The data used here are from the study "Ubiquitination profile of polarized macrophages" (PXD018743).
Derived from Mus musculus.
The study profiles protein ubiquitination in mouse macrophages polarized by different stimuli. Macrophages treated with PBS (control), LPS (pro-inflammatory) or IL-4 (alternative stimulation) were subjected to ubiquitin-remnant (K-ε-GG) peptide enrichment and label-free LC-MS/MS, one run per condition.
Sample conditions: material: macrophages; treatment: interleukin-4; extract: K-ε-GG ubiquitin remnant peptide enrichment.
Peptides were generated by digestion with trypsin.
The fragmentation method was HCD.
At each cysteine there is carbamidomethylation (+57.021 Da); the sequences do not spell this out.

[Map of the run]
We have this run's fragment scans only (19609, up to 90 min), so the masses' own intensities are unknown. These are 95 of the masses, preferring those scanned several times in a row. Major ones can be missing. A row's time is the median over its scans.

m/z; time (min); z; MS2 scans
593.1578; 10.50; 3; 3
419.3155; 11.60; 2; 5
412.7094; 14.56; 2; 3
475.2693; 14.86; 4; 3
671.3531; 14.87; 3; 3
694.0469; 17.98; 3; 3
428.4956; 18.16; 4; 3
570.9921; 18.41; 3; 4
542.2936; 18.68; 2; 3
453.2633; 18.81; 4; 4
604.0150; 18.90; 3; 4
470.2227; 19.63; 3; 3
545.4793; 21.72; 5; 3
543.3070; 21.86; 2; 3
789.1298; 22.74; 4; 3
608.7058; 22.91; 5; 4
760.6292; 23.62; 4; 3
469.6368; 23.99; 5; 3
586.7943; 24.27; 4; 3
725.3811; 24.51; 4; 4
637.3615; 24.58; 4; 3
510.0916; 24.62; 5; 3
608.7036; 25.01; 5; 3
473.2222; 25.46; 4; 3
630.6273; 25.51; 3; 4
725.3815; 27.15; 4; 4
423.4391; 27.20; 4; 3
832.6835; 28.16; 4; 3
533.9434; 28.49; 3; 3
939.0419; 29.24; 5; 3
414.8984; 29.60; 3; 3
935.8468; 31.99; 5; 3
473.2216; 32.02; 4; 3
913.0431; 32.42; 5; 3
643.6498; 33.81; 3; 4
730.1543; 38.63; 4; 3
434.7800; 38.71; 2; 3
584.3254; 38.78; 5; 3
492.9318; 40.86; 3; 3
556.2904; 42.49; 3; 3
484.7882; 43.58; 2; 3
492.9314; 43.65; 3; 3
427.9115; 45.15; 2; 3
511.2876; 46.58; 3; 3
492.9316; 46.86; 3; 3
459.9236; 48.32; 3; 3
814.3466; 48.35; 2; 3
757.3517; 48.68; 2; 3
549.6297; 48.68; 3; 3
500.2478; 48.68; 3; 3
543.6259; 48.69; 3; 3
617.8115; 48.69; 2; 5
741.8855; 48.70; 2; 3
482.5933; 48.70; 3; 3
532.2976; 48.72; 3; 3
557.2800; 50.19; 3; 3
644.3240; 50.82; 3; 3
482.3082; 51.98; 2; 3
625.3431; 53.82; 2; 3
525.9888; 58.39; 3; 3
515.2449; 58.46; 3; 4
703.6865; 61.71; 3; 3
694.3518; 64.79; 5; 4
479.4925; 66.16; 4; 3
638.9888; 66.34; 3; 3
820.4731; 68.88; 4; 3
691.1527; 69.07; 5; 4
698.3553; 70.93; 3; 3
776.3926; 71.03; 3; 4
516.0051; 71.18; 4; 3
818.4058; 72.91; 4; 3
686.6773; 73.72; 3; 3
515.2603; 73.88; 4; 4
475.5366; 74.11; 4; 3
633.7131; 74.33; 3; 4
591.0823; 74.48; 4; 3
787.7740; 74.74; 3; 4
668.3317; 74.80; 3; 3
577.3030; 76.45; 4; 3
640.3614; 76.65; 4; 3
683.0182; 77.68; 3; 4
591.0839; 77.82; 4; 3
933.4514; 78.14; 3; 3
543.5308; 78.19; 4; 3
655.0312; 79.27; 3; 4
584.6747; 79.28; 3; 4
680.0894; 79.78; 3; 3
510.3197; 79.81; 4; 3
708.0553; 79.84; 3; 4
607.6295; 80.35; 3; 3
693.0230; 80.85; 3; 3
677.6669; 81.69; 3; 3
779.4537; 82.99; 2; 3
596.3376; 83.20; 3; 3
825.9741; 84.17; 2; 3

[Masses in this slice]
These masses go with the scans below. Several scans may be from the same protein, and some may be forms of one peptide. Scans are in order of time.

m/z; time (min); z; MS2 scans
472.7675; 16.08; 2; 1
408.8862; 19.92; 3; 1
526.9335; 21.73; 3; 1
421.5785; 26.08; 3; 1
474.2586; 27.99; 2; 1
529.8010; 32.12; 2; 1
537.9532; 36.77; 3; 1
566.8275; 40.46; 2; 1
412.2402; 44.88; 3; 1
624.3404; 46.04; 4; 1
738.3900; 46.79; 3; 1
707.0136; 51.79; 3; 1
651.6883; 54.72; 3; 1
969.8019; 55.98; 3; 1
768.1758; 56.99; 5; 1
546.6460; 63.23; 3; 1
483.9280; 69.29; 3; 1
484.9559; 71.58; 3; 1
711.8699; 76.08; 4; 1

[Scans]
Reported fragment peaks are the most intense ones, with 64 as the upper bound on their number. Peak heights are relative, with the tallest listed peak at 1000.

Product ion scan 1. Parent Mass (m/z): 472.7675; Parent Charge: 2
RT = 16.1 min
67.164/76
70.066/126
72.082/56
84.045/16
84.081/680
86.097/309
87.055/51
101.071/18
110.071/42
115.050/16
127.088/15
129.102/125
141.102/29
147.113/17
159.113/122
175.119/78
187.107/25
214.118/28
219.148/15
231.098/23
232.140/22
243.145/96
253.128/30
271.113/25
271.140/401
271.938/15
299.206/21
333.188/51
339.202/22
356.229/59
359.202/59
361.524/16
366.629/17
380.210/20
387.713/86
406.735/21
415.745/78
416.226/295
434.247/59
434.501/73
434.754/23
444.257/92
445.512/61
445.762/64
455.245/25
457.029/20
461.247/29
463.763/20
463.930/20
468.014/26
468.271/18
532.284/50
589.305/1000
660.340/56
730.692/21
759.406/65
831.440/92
Fragment ions:
175.12  y1
232.14  y2
333.19  y3
461.25  y4
532.28  y5
589.31  y6
831.44  y7
416.23  y7++
356.23  b2
339.20  b2-NH3
463.76  precursor-H2O++
84.05  immonium Q-NH3
86.10  immonium L/I
101.07  immonium Q
Possible sequences:
#1 LK(gg)GAQTGR: very high
From: V-type proton ATPase subunit D (Atp6v1d, P57746)

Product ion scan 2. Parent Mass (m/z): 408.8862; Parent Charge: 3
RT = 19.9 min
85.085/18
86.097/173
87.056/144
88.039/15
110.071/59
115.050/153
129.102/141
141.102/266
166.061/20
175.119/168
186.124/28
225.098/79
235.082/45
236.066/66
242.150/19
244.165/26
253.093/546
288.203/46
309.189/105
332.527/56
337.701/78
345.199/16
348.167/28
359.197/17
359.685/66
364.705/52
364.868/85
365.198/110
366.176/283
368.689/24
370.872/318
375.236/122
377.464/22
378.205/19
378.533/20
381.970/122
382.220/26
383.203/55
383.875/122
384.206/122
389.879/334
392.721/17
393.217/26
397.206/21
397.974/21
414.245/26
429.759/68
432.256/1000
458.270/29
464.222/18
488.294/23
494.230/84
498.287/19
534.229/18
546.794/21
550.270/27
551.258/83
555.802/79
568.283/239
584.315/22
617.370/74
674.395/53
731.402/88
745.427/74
Fragment ions:
175.12  y1
288.20  y2
375.24  y3
432.26  y4
674.40  y5
337.70  y5++
731.40  y6
253.09  b2
366.18  b3
494.23  b4
551.26  b5
397.21  b6++
414.25  y4-H2O
546.79  y9-NH3++
235.08  b2-H2O
348.17  b3-H2O
534.23  b5-NH3
88.04  a1
225.10  a2
242.15  internal-IQ
86.10  immonium L/I
110.07  immonium H
Possible sequences:
#1 DHIQGK(gg)GSIR: very high
From: Piezo-type mechanosensitive ion channel component 1 (Piezo1, E2JF22)

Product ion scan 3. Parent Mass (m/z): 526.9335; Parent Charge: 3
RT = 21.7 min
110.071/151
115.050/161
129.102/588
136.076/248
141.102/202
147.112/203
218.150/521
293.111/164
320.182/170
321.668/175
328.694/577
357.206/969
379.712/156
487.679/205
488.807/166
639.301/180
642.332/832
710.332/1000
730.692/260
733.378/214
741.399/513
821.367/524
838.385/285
Fragment ions:
147.11  y1
218.15  y2
639.30  y5
710.33  y6
838.39  y7
642.33  b4
321.67  b4++
741.40  b5
129.10  y1-H2O
821.37  y7-NH3
293.11  internal-EY
136.08  immonium Y
Possible sequences:
#1 K(gg)RDQVQAEYEAK: very high
From: Sorting nexin-30 (Snx30, Q8CE50)

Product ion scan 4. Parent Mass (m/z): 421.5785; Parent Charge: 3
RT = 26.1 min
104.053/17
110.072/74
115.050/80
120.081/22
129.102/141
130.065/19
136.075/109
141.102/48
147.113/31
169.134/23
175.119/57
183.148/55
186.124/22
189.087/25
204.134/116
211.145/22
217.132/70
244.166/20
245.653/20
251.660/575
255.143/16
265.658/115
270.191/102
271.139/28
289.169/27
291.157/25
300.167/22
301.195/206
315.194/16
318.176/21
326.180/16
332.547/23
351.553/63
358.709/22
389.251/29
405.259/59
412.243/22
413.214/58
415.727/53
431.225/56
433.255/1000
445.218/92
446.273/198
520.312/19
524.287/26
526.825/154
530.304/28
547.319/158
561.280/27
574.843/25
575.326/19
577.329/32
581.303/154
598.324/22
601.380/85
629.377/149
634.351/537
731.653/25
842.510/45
Fragment ions:
147.11  y1
204.13  y2
446.27  y3
547.32  y4
634.35  y5
575.33  y9++
270.19  b2
433.26  b3
217.13  b3++
530.30  b4
265.66  b4++
629.38  b5
315.19  b5++
358.71  b6++
129.10  y1-H2O
186.12  y2-H2O
405.26  a3
601.38  a5
189.09  internal-ST
300.17  internal-K(gg)G
413.21  internal-STK(gg)-H2O
431.23  internal-STK(gg)
136.08  immonium Y
Possible sequences:
#1 LRYPVSTK(gg)GK: very high
From: Tyrosine-protein kinase Tec (Tec, P24604)

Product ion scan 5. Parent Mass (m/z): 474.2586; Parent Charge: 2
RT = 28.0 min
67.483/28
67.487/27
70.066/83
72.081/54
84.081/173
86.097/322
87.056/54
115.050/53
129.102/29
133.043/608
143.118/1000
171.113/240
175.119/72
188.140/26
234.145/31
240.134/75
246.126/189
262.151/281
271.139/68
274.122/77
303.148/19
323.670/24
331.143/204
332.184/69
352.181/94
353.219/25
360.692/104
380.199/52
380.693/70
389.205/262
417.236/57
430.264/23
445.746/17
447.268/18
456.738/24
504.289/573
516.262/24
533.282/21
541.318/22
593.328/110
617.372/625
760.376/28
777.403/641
Fragment ions:
175.12  y1
262.15  y2
504.29  y3
617.37  y4
777.40  y5
389.21  y5++
445.75  y6++
171.11  b2
331.14  b3
760.38  y5-NH3
380.20  y5-H2O++
380.69  y5-NH3++
143.12  a2
303.15  a3
246.13  internal-LC-CO
274.12  internal-LC
516.26  internal-CLK(gg)
86.10  immonium L/I
133.04  immonium C(cam)
Possible sequences:
#1 GLCLK(gg)SR: moderate
#2 GLCIK(gg)SR: very low
From: Serine/threonine-protein phosphatase PP1-alpha catalytic subunit (Ppp1ca, P62137) (or a close relative)

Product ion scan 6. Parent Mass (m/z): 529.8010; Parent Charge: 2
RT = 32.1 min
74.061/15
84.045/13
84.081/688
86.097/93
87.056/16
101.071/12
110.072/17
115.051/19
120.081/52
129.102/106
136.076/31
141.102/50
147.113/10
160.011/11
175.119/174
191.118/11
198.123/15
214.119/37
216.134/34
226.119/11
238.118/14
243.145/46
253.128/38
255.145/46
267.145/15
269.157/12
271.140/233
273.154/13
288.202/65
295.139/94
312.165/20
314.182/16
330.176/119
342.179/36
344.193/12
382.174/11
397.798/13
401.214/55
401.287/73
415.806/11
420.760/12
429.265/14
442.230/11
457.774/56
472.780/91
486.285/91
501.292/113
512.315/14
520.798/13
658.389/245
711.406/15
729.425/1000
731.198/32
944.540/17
Fragment ions:
175.12  y1
288.20  y2
401.29  y3
658.39  y5
729.43  y6
486.29  y7++
330.18  b2
401.21  b3
512.32  y4-NH3
312.17  b2-H2O
520.80  precursor-H2O++
314.18  internal-K(gg)A
442.23  internal-AEQL
84.05  immonium E-H2O
86.10  immonium L/I
101.07  immonium Q
Possible sequences:
#1 SK(gg)AEQLLR: very high
From: Tyrosine-protein kinase Tec (Tec, P24604)

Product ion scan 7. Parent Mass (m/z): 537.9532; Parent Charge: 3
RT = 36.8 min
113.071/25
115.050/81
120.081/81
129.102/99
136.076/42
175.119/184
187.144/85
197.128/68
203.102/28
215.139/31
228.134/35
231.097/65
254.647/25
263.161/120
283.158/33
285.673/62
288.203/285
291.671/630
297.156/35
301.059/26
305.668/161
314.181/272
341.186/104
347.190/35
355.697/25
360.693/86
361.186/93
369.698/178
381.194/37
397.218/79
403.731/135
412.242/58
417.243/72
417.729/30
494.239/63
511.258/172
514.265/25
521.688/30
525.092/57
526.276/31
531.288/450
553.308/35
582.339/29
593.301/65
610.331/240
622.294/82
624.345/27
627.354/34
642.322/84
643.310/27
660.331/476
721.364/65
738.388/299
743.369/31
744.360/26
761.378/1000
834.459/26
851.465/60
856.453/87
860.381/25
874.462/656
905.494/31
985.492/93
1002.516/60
Fragment ions:
175.12  y1
288.20  y2
417.24  y3
531.29  y4
660.33  y5
761.38  y6
381.19  y6++
874.46  y7
1002.52  y8
397.22  b3
511.26  b4
610.33  b5
305.67  b5++
738.39  b6
369.70  b6++
851.47  b7
514.27  y4-NH3
642.32  y5-H2O
643.31  y5-NH3
743.37  y6-H2O
856.45  y7-H2O
985.49  y8-NH3
494.24  b4-NH3
593.30  b5-NH3
297.16  b5-NH3++
721.36  b6-NH3
360.69  b6-H2O++
361.19  b6-NH3++
417.73  b7-NH3++
582.34  a5
187.14  internal-LT-CO
197.13  internal-LT-H2O
203.10  internal-TE-CO
215.14  internal-LT
228.13  internal-VQ
231.10  internal-TE
Possible sequences:
#1 PGK(gg)NVQLTENEIR: very high
From: Serine/threonine-protein phosphatase PP1-alpha catalytic subunit (Ppp1ca, P62137)

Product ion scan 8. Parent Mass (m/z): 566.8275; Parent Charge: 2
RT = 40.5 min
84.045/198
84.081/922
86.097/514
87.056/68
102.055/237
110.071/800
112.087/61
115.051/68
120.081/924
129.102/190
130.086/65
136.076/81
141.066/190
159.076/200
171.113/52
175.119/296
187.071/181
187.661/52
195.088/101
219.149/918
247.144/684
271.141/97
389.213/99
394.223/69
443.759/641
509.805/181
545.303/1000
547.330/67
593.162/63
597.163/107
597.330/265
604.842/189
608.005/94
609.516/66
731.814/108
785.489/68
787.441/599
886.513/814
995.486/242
Fragment ions:
175.12  y1
389.21  y3
545.30  y5
787.44  y6
394.22  y6++
886.51  y7
443.76  y7++
247.14  b2
219.15  a2
112.09  immonium R-NH3
120.08  immonium F
Possible sequences:
#1 FVVK(gg)GVVDR: very high
From: Sorting nexin-30 (Snx30, Q8CE50)

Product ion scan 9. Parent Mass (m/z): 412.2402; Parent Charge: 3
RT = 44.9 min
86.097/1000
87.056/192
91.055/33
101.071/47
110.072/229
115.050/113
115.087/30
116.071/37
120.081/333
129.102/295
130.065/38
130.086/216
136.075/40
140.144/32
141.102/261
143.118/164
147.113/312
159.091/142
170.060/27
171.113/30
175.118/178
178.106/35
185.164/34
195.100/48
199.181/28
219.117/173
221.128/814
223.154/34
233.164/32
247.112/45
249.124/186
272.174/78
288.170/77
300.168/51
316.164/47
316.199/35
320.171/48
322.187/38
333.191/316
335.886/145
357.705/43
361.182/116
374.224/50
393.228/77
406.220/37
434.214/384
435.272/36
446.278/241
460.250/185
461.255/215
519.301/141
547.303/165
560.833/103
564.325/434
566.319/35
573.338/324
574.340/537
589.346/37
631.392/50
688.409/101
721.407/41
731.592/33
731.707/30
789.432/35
Fragment ions:
147.11  y1
333.19  y2
446.28  y3
688.41  y4
320.17  b2
434.21  b3
547.30  b4
789.43  b5
129.10  y1-H2O
130.09  y1-NH3
316.16  y2-NH3
406.22  a3
519.30  a4
86.10  immonium L/I
87.06  immonium N
136.08  immonium Y
159.09  immonium W
Possible sequences:
#1 RYNIK(gg)LWK: very high
From: Serine/threonine-protein phosphatase PP1-alpha catalytic subunit (Ppp1ca, P62137) (or a close relative)

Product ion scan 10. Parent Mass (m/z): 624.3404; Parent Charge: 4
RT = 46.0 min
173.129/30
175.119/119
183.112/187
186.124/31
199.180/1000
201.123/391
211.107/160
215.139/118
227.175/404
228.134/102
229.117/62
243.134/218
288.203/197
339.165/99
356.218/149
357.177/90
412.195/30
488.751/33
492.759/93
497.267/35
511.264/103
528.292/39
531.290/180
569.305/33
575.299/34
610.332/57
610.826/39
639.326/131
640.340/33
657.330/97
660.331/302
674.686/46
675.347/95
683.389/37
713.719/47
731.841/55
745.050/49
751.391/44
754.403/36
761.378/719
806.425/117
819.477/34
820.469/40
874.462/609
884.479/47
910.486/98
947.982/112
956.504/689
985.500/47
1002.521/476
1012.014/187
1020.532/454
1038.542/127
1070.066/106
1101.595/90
Compared with scan 7, the neutral mass is about 882.49 Da heavier. The peaks in common include that scan's y1, y2, y4, y5, y6, y7 and y8.
Fragment ions:
175.12  y1
288.20  y2
531.29  y4
660.33  y5
761.38  y6
874.46  y7
1002.52  y8
1101.60  y9
806.43  y13++
884.48  y14++
956.50  y16++
1020.53  y17++
1070.07  y18++
713.72  y18+++
227.18  b2
356.22  b3
985.50  y8-NH3
492.76  y8-H2O++
947.98  y16-NH3++
1012.01  y17-NH3++
199.18  a2
201.12  internal-EV-CO
211.11  internal-EV-H2O
215.14  internal-LT
228.13  internal-VQ
229.12  internal-EV
243.13  internal-LE
339.17  internal-EVQ-H2O
357.18  internal-EVQ
511.26  internal-PGK(gg)N
610.33  internal-PGK(gg)NV
Possible sequences:
#1 LLEVQGSRPGK(gg)NVQLTENEIR: very high
From: Serine/threonine-protein phosphatase PP1-alpha catalytic subunit (Ppp1ca, P62137)

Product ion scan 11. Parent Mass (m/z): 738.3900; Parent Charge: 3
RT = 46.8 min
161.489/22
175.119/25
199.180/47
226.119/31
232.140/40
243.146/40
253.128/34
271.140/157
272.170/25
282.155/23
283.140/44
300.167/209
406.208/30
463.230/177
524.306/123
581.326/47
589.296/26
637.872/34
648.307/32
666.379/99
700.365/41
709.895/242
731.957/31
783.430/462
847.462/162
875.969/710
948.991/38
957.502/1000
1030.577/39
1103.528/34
Fragment ions:
175.12  y1
272.17  y2
524.31  y10++
581.33  y11++
637.87  y12++
666.38  y13++
709.90  y14++
783.43  y15++
847.46  y16++
875.97  y17++
957.50  y18++
300.17  b2
463.23  b3
648.31  b5
1030.58  y10-NH3
948.99  y18-NH3++
282.16  b2-H2O
283.14  b2-NH3
406.21  internal-K(gg)Y
Possible sequences:
#1 GK(gg)YGQFSGLNPGGRPITPPR: very high
From: Serine/threonine-protein phosphatase PP1-alpha catalytic subunit (Ppp1ca, P62137)

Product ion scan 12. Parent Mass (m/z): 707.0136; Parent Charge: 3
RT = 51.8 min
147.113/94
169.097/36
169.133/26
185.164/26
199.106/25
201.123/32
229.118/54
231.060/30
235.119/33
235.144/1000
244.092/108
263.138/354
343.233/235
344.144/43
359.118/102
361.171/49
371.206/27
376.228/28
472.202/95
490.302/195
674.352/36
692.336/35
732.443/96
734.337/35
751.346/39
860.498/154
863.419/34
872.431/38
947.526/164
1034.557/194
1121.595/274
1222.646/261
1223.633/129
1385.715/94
Fragment ions:
147.11  y1
343.23  y3
490.30  y4
732.44  y5
860.50  y7
947.53  y8
1034.56  y9
1121.60  y10
1222.65  y11
1385.72  y12
263.14  b2
376.23  b3
734.34  b6
863.42  y15-H2O++
235.14  a2
201.12  internal-LD-CO
229.12  internal-LD
231.06  internal-DD
244.09  internal-DQ
344.14  internal-LDD
359.12  internal-DDQ
371.21  internal-GAK(gg)
472.20  internal-LDDQ
Possible sequences:
#1 YVLDDQYTSSSGAK(gg)FPVK: very high
From: Tyrosine-protein kinase Tec (Tec, P24604)

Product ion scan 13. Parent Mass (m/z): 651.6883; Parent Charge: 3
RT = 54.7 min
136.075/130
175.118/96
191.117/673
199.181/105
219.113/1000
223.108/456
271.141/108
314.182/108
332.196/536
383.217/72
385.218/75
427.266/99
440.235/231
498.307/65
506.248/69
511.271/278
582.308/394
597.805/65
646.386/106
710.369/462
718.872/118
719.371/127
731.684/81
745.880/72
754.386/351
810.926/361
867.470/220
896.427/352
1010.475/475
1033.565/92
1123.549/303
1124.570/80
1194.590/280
Fragment ions:
175.12  y1
383.22  y3
440.24  y4
511.27  y5
582.31  y6
710.37  y7
896.43  y9
1010.48  y10
1123.55  y11
1194.59  y12
597.81  y12++
718.87  y13++
754.39  y14++
810.93  y15++
867.47  y16++
219.11  b2
332.20  b3
745.88  y14-NH3++
314.18  b3-H2O
427.27  b4-H2O
498.31  b5-H2O
191.12  a2
271.14  internal-QAA
385.22  internal-AK(gg)A
719.37  y13++ M+1
Possible sequences:
#1 AFLLAK(gg)ALNGEQAAGHAR selected as M+1: very high
From: Signal-induced proliferation-associated protein 1 (Sipa1, P46062)

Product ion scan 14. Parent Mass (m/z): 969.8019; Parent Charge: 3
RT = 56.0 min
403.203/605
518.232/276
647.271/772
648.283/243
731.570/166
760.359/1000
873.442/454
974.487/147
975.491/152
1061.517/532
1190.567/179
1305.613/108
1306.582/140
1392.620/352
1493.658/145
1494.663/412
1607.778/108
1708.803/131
Fragment ions:
403.20  y4
518.23  y5
647.27  y6
760.36  y7
873.44  y8
974.49  y9
1061.52  y10
1190.57  y11
1392.62  y13
1493.66  y14
975.49  y9 M+1
Possible sequences:
#1 TSNNSQVNK(gg)LTLTSDESTLIEDGNGR: high
From: Serine incorporator 1 (Serinc1, Q9QZI8)

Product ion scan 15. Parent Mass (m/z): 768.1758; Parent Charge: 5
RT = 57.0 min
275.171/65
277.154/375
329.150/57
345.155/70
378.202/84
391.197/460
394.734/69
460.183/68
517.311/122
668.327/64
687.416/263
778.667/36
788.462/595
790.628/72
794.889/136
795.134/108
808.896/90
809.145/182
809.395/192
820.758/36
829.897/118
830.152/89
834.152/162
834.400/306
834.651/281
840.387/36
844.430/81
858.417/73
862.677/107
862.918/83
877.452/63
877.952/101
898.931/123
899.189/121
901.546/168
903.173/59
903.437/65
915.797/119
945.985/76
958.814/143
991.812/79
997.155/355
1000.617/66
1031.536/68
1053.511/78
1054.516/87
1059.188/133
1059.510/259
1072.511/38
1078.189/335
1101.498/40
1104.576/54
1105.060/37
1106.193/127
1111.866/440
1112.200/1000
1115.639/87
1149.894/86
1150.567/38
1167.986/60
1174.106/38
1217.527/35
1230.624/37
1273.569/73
Fragment ions: no assignments
Possible sequences: none found

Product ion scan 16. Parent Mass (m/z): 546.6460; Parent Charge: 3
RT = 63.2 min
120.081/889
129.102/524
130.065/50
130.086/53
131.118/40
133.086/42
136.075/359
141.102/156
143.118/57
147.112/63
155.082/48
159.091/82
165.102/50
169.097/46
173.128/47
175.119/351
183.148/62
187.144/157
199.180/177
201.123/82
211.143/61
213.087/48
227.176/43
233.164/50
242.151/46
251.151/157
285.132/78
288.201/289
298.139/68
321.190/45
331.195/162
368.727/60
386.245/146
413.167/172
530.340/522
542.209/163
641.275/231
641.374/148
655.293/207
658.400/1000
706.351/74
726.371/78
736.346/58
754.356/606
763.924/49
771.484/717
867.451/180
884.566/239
Fragment ions:
175.12  y1
288.20  y2
530.34  y3
658.40  y4
771.48  y5
386.25  y5++
884.57  y6
211.14  b2
655.29  b6
754.36  b7
867.45  b8
641.37  y4-NH3
321.19  y4-NH3++
736.35  b7-H2O
183.15  a2
726.37  a7
141.10  internal-PA-CO
169.10  internal-PA
199.18  internal-LL-CO
227.18  internal-LL
242.15  internal-LQ
298.14  internal-PAE
413.17  internal-PAED
542.21  internal-PAEDE
641.28  internal-PAEDEV
Possible sequences:
#1 LPAEDEVLLQK(gg)LR: very high
From: Serine/threonine-protein phosphatase 2A regulatory subunit B'' subunit gamma (Ppp2r3c, Q9JK24)

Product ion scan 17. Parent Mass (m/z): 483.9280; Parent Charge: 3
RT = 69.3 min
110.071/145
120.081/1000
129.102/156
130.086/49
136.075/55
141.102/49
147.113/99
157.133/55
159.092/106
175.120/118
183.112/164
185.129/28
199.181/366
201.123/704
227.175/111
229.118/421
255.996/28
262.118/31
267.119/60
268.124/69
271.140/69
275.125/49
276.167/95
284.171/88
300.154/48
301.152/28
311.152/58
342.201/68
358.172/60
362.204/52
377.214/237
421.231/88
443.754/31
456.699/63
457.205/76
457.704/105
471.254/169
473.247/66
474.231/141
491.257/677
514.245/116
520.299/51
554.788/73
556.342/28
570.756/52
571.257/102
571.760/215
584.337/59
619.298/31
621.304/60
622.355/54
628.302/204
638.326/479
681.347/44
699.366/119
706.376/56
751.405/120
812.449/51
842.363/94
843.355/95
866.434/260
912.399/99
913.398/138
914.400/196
Fragment ions:
175.12  y1
276.17  y2
377.21  y3
491.26  y4
638.33  y5
751.41  y6
866.43  y7
554.79  y8++
229.12  b2
342.20  b3
584.34  b4
699.37  b5
812.45  b6
473.25  y4-H2O
474.23  y4-NH3
621.30  y5-NH3
311.15  y5-NH3++
681.35  b5-H2O
471.25  b7-H2O++
201.12  a2
556.34  a4
262.12  internal-FN
358.17  internal-K(gg)D
120.08  immonium F
Possible sequences:
#1 LDLK(gg)DIFNTTR: very high
From: Piezo-type mechanosensitive ion channel component 1 (Piezo1, E2JF22)

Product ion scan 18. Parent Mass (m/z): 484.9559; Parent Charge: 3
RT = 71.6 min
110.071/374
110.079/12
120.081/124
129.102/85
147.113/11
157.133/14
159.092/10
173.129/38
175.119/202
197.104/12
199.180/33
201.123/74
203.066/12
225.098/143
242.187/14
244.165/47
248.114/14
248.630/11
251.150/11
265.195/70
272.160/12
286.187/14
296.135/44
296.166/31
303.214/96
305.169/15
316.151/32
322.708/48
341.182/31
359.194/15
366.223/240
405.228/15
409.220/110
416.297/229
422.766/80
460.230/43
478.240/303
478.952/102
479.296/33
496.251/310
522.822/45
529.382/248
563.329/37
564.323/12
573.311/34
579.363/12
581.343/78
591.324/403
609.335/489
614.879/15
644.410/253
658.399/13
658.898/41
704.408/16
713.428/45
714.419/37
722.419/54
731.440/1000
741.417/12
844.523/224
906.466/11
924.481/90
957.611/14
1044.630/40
Fragment ions:
175.12  y1
303.21  y2
416.30  y3
529.38  y4
265.20  y4++
644.41  y5
322.71  y5++
731.44  y6
366.22  y6++
844.52  y7
422.77  y7++
957.61  y8
1044.63  y9
522.82  y9++
579.36  y10++
614.88  y11++
658.40  y12++
225.10  b2
296.14  b3
409.22  b4
496.25  b5
248.63  b5++
609.34  b6
305.17  b6++
722.42  b7
405.23  b8++
924.48  b9
286.19  y2-NH3
713.43  y6-H2O
714.42  y6-NH3
478.24  b5-H2O
591.32  b6-H2O
296.17  b6-H2O++
704.41  b7-H2O
906.47  b9-H2O
197.10  a2
581.34  a6
478.95  precursor-H2O+++
173.13  internal-LS-CO
201.12  internal-LS
203.07  internal-SD
242.19  internal-LK
272.16  internal-SAL
316.15  internal-ISD
359.19  internal-SALS
110.07  immonium H
Possible sequences:
#1 HSALSLISDILKR: very high
From: Nucleolar pre-ribosomal-associated protein 1 (Urb1, Q571H0)

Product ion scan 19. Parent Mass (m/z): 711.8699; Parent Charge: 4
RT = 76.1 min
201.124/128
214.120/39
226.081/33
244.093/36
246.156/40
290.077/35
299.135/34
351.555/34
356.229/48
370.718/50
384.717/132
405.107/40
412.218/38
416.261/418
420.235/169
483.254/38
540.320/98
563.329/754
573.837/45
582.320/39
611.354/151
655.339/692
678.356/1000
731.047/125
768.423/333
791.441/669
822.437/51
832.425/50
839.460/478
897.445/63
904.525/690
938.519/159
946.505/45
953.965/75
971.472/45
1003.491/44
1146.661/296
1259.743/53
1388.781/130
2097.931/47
Fragment ions:
246.16  y2
416.26  y4
563.33  y5
678.36  y6
791.44  y7
904.53  y8
1146.66  y9
573.84  y9++
1259.74  y10
1388.78  y11
832.43  y13++
953.97  y15++
655.34  b6
768.42  b7
384.72  b7++
839.46  b8
420.24  b8++
822.44  b8-NH3
201.12  a2
214.12  internal-VN
226.08  internal-NE-H2O
244.09  internal-NE
299.14  internal-PSN
356.23  internal-LK(gg)
405.11  internal-EDC
412.22  internal-PSNL
483.25  internal-PSNLA
582.32  internal-PSNLAV
Possible sequences:
#1 DLKPSNLAVNEDCELK(gg)ILDFGLAR: very high
From: Mitogen-activated protein kinase 14 (Mapk14, P47811)

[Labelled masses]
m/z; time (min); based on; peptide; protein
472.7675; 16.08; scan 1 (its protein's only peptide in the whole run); LK(gg)GAQTGR; Atp6v1d (rests on one peptide)
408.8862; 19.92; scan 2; DHIQGK(gg)GSIR; Piezo1
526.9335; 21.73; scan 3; K(gg)RDQVQAEYEAK; Snx30
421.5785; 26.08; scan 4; LRYPVSTK(gg)GK; Tec
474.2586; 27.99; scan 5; GLCLK(gg)SR (I or L uncertain); Ppp1ca (or a close relative)
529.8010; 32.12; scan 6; SK(gg)AEQLLR; Tec
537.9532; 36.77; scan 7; PGK(gg)NVQLTENEIR; Ppp1ca
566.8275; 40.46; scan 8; FVVK(gg)GVVDR; Snx30
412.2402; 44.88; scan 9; RYNIK(gg)LWK; Ppp1ca (or a close relative)
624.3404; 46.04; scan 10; LLEVQGSRPGK(gg)NVQLTENEIR; Ppp1ca
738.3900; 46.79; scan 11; GK(gg)YGQFSGLNPGGRPITPPR; Ppp1ca
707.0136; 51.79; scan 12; YVLDDQYTSSSGAK(gg)FPVK; Tec
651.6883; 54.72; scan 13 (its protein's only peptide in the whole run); AFLLAK(gg)ALNGEQAAGHAR selected as M+1; Sipa1 (rests on one peptide)
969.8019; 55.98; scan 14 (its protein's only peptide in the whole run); TSNNSQVNK(gg)LTLTSDESTLIEDGNGR; Serinc1 (rests on one peptide)
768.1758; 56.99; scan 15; no label; -
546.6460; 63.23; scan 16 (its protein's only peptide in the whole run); LPAEDEVLLQK(gg)LR; Ppp2r3c (rests on one peptide)
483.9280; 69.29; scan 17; LDLK(gg)DIFNTTR; Piezo1
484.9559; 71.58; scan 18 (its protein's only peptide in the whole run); HSALSLISDILKR; Urb1 (rests on one peptide)
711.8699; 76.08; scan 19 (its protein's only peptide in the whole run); DLKPSNLAVNEDCELK(gg)ILDFGLAR; Mapk14 (rests on one peptide)

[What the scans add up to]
- Scans 2 and 17: 2 peptides of Piezo-type mechanosensitive ion channel component 1 (Piezo1, E2JF22). These scans cover residues 110-120 and 1857-1866 of its 2547 residues.
- Scans 3 and 8: 2 peptides of Sorting nexin-30 (Snx30, Q8CE50). These scans cover residues 159-167 and 343-354 of its 437 residues.
- Scans 4, 6 and 12: 3 peptides of Tyrosine-protein kinase Tec (Tec, P24604). These scans cover residues 254-261, 340-349 and 512-529 of its 630 residues.
- Scans 5, 7, 9, 10 and 11: 5 peptides of Serine/threonine-protein phosphatase PP1-alpha catalytic subunit (Ppp1ca, P62137). These scans cover residues 16-43, 143-150 and 304-323 of its 330 residues. 2 of the peptides could also come from a close relative.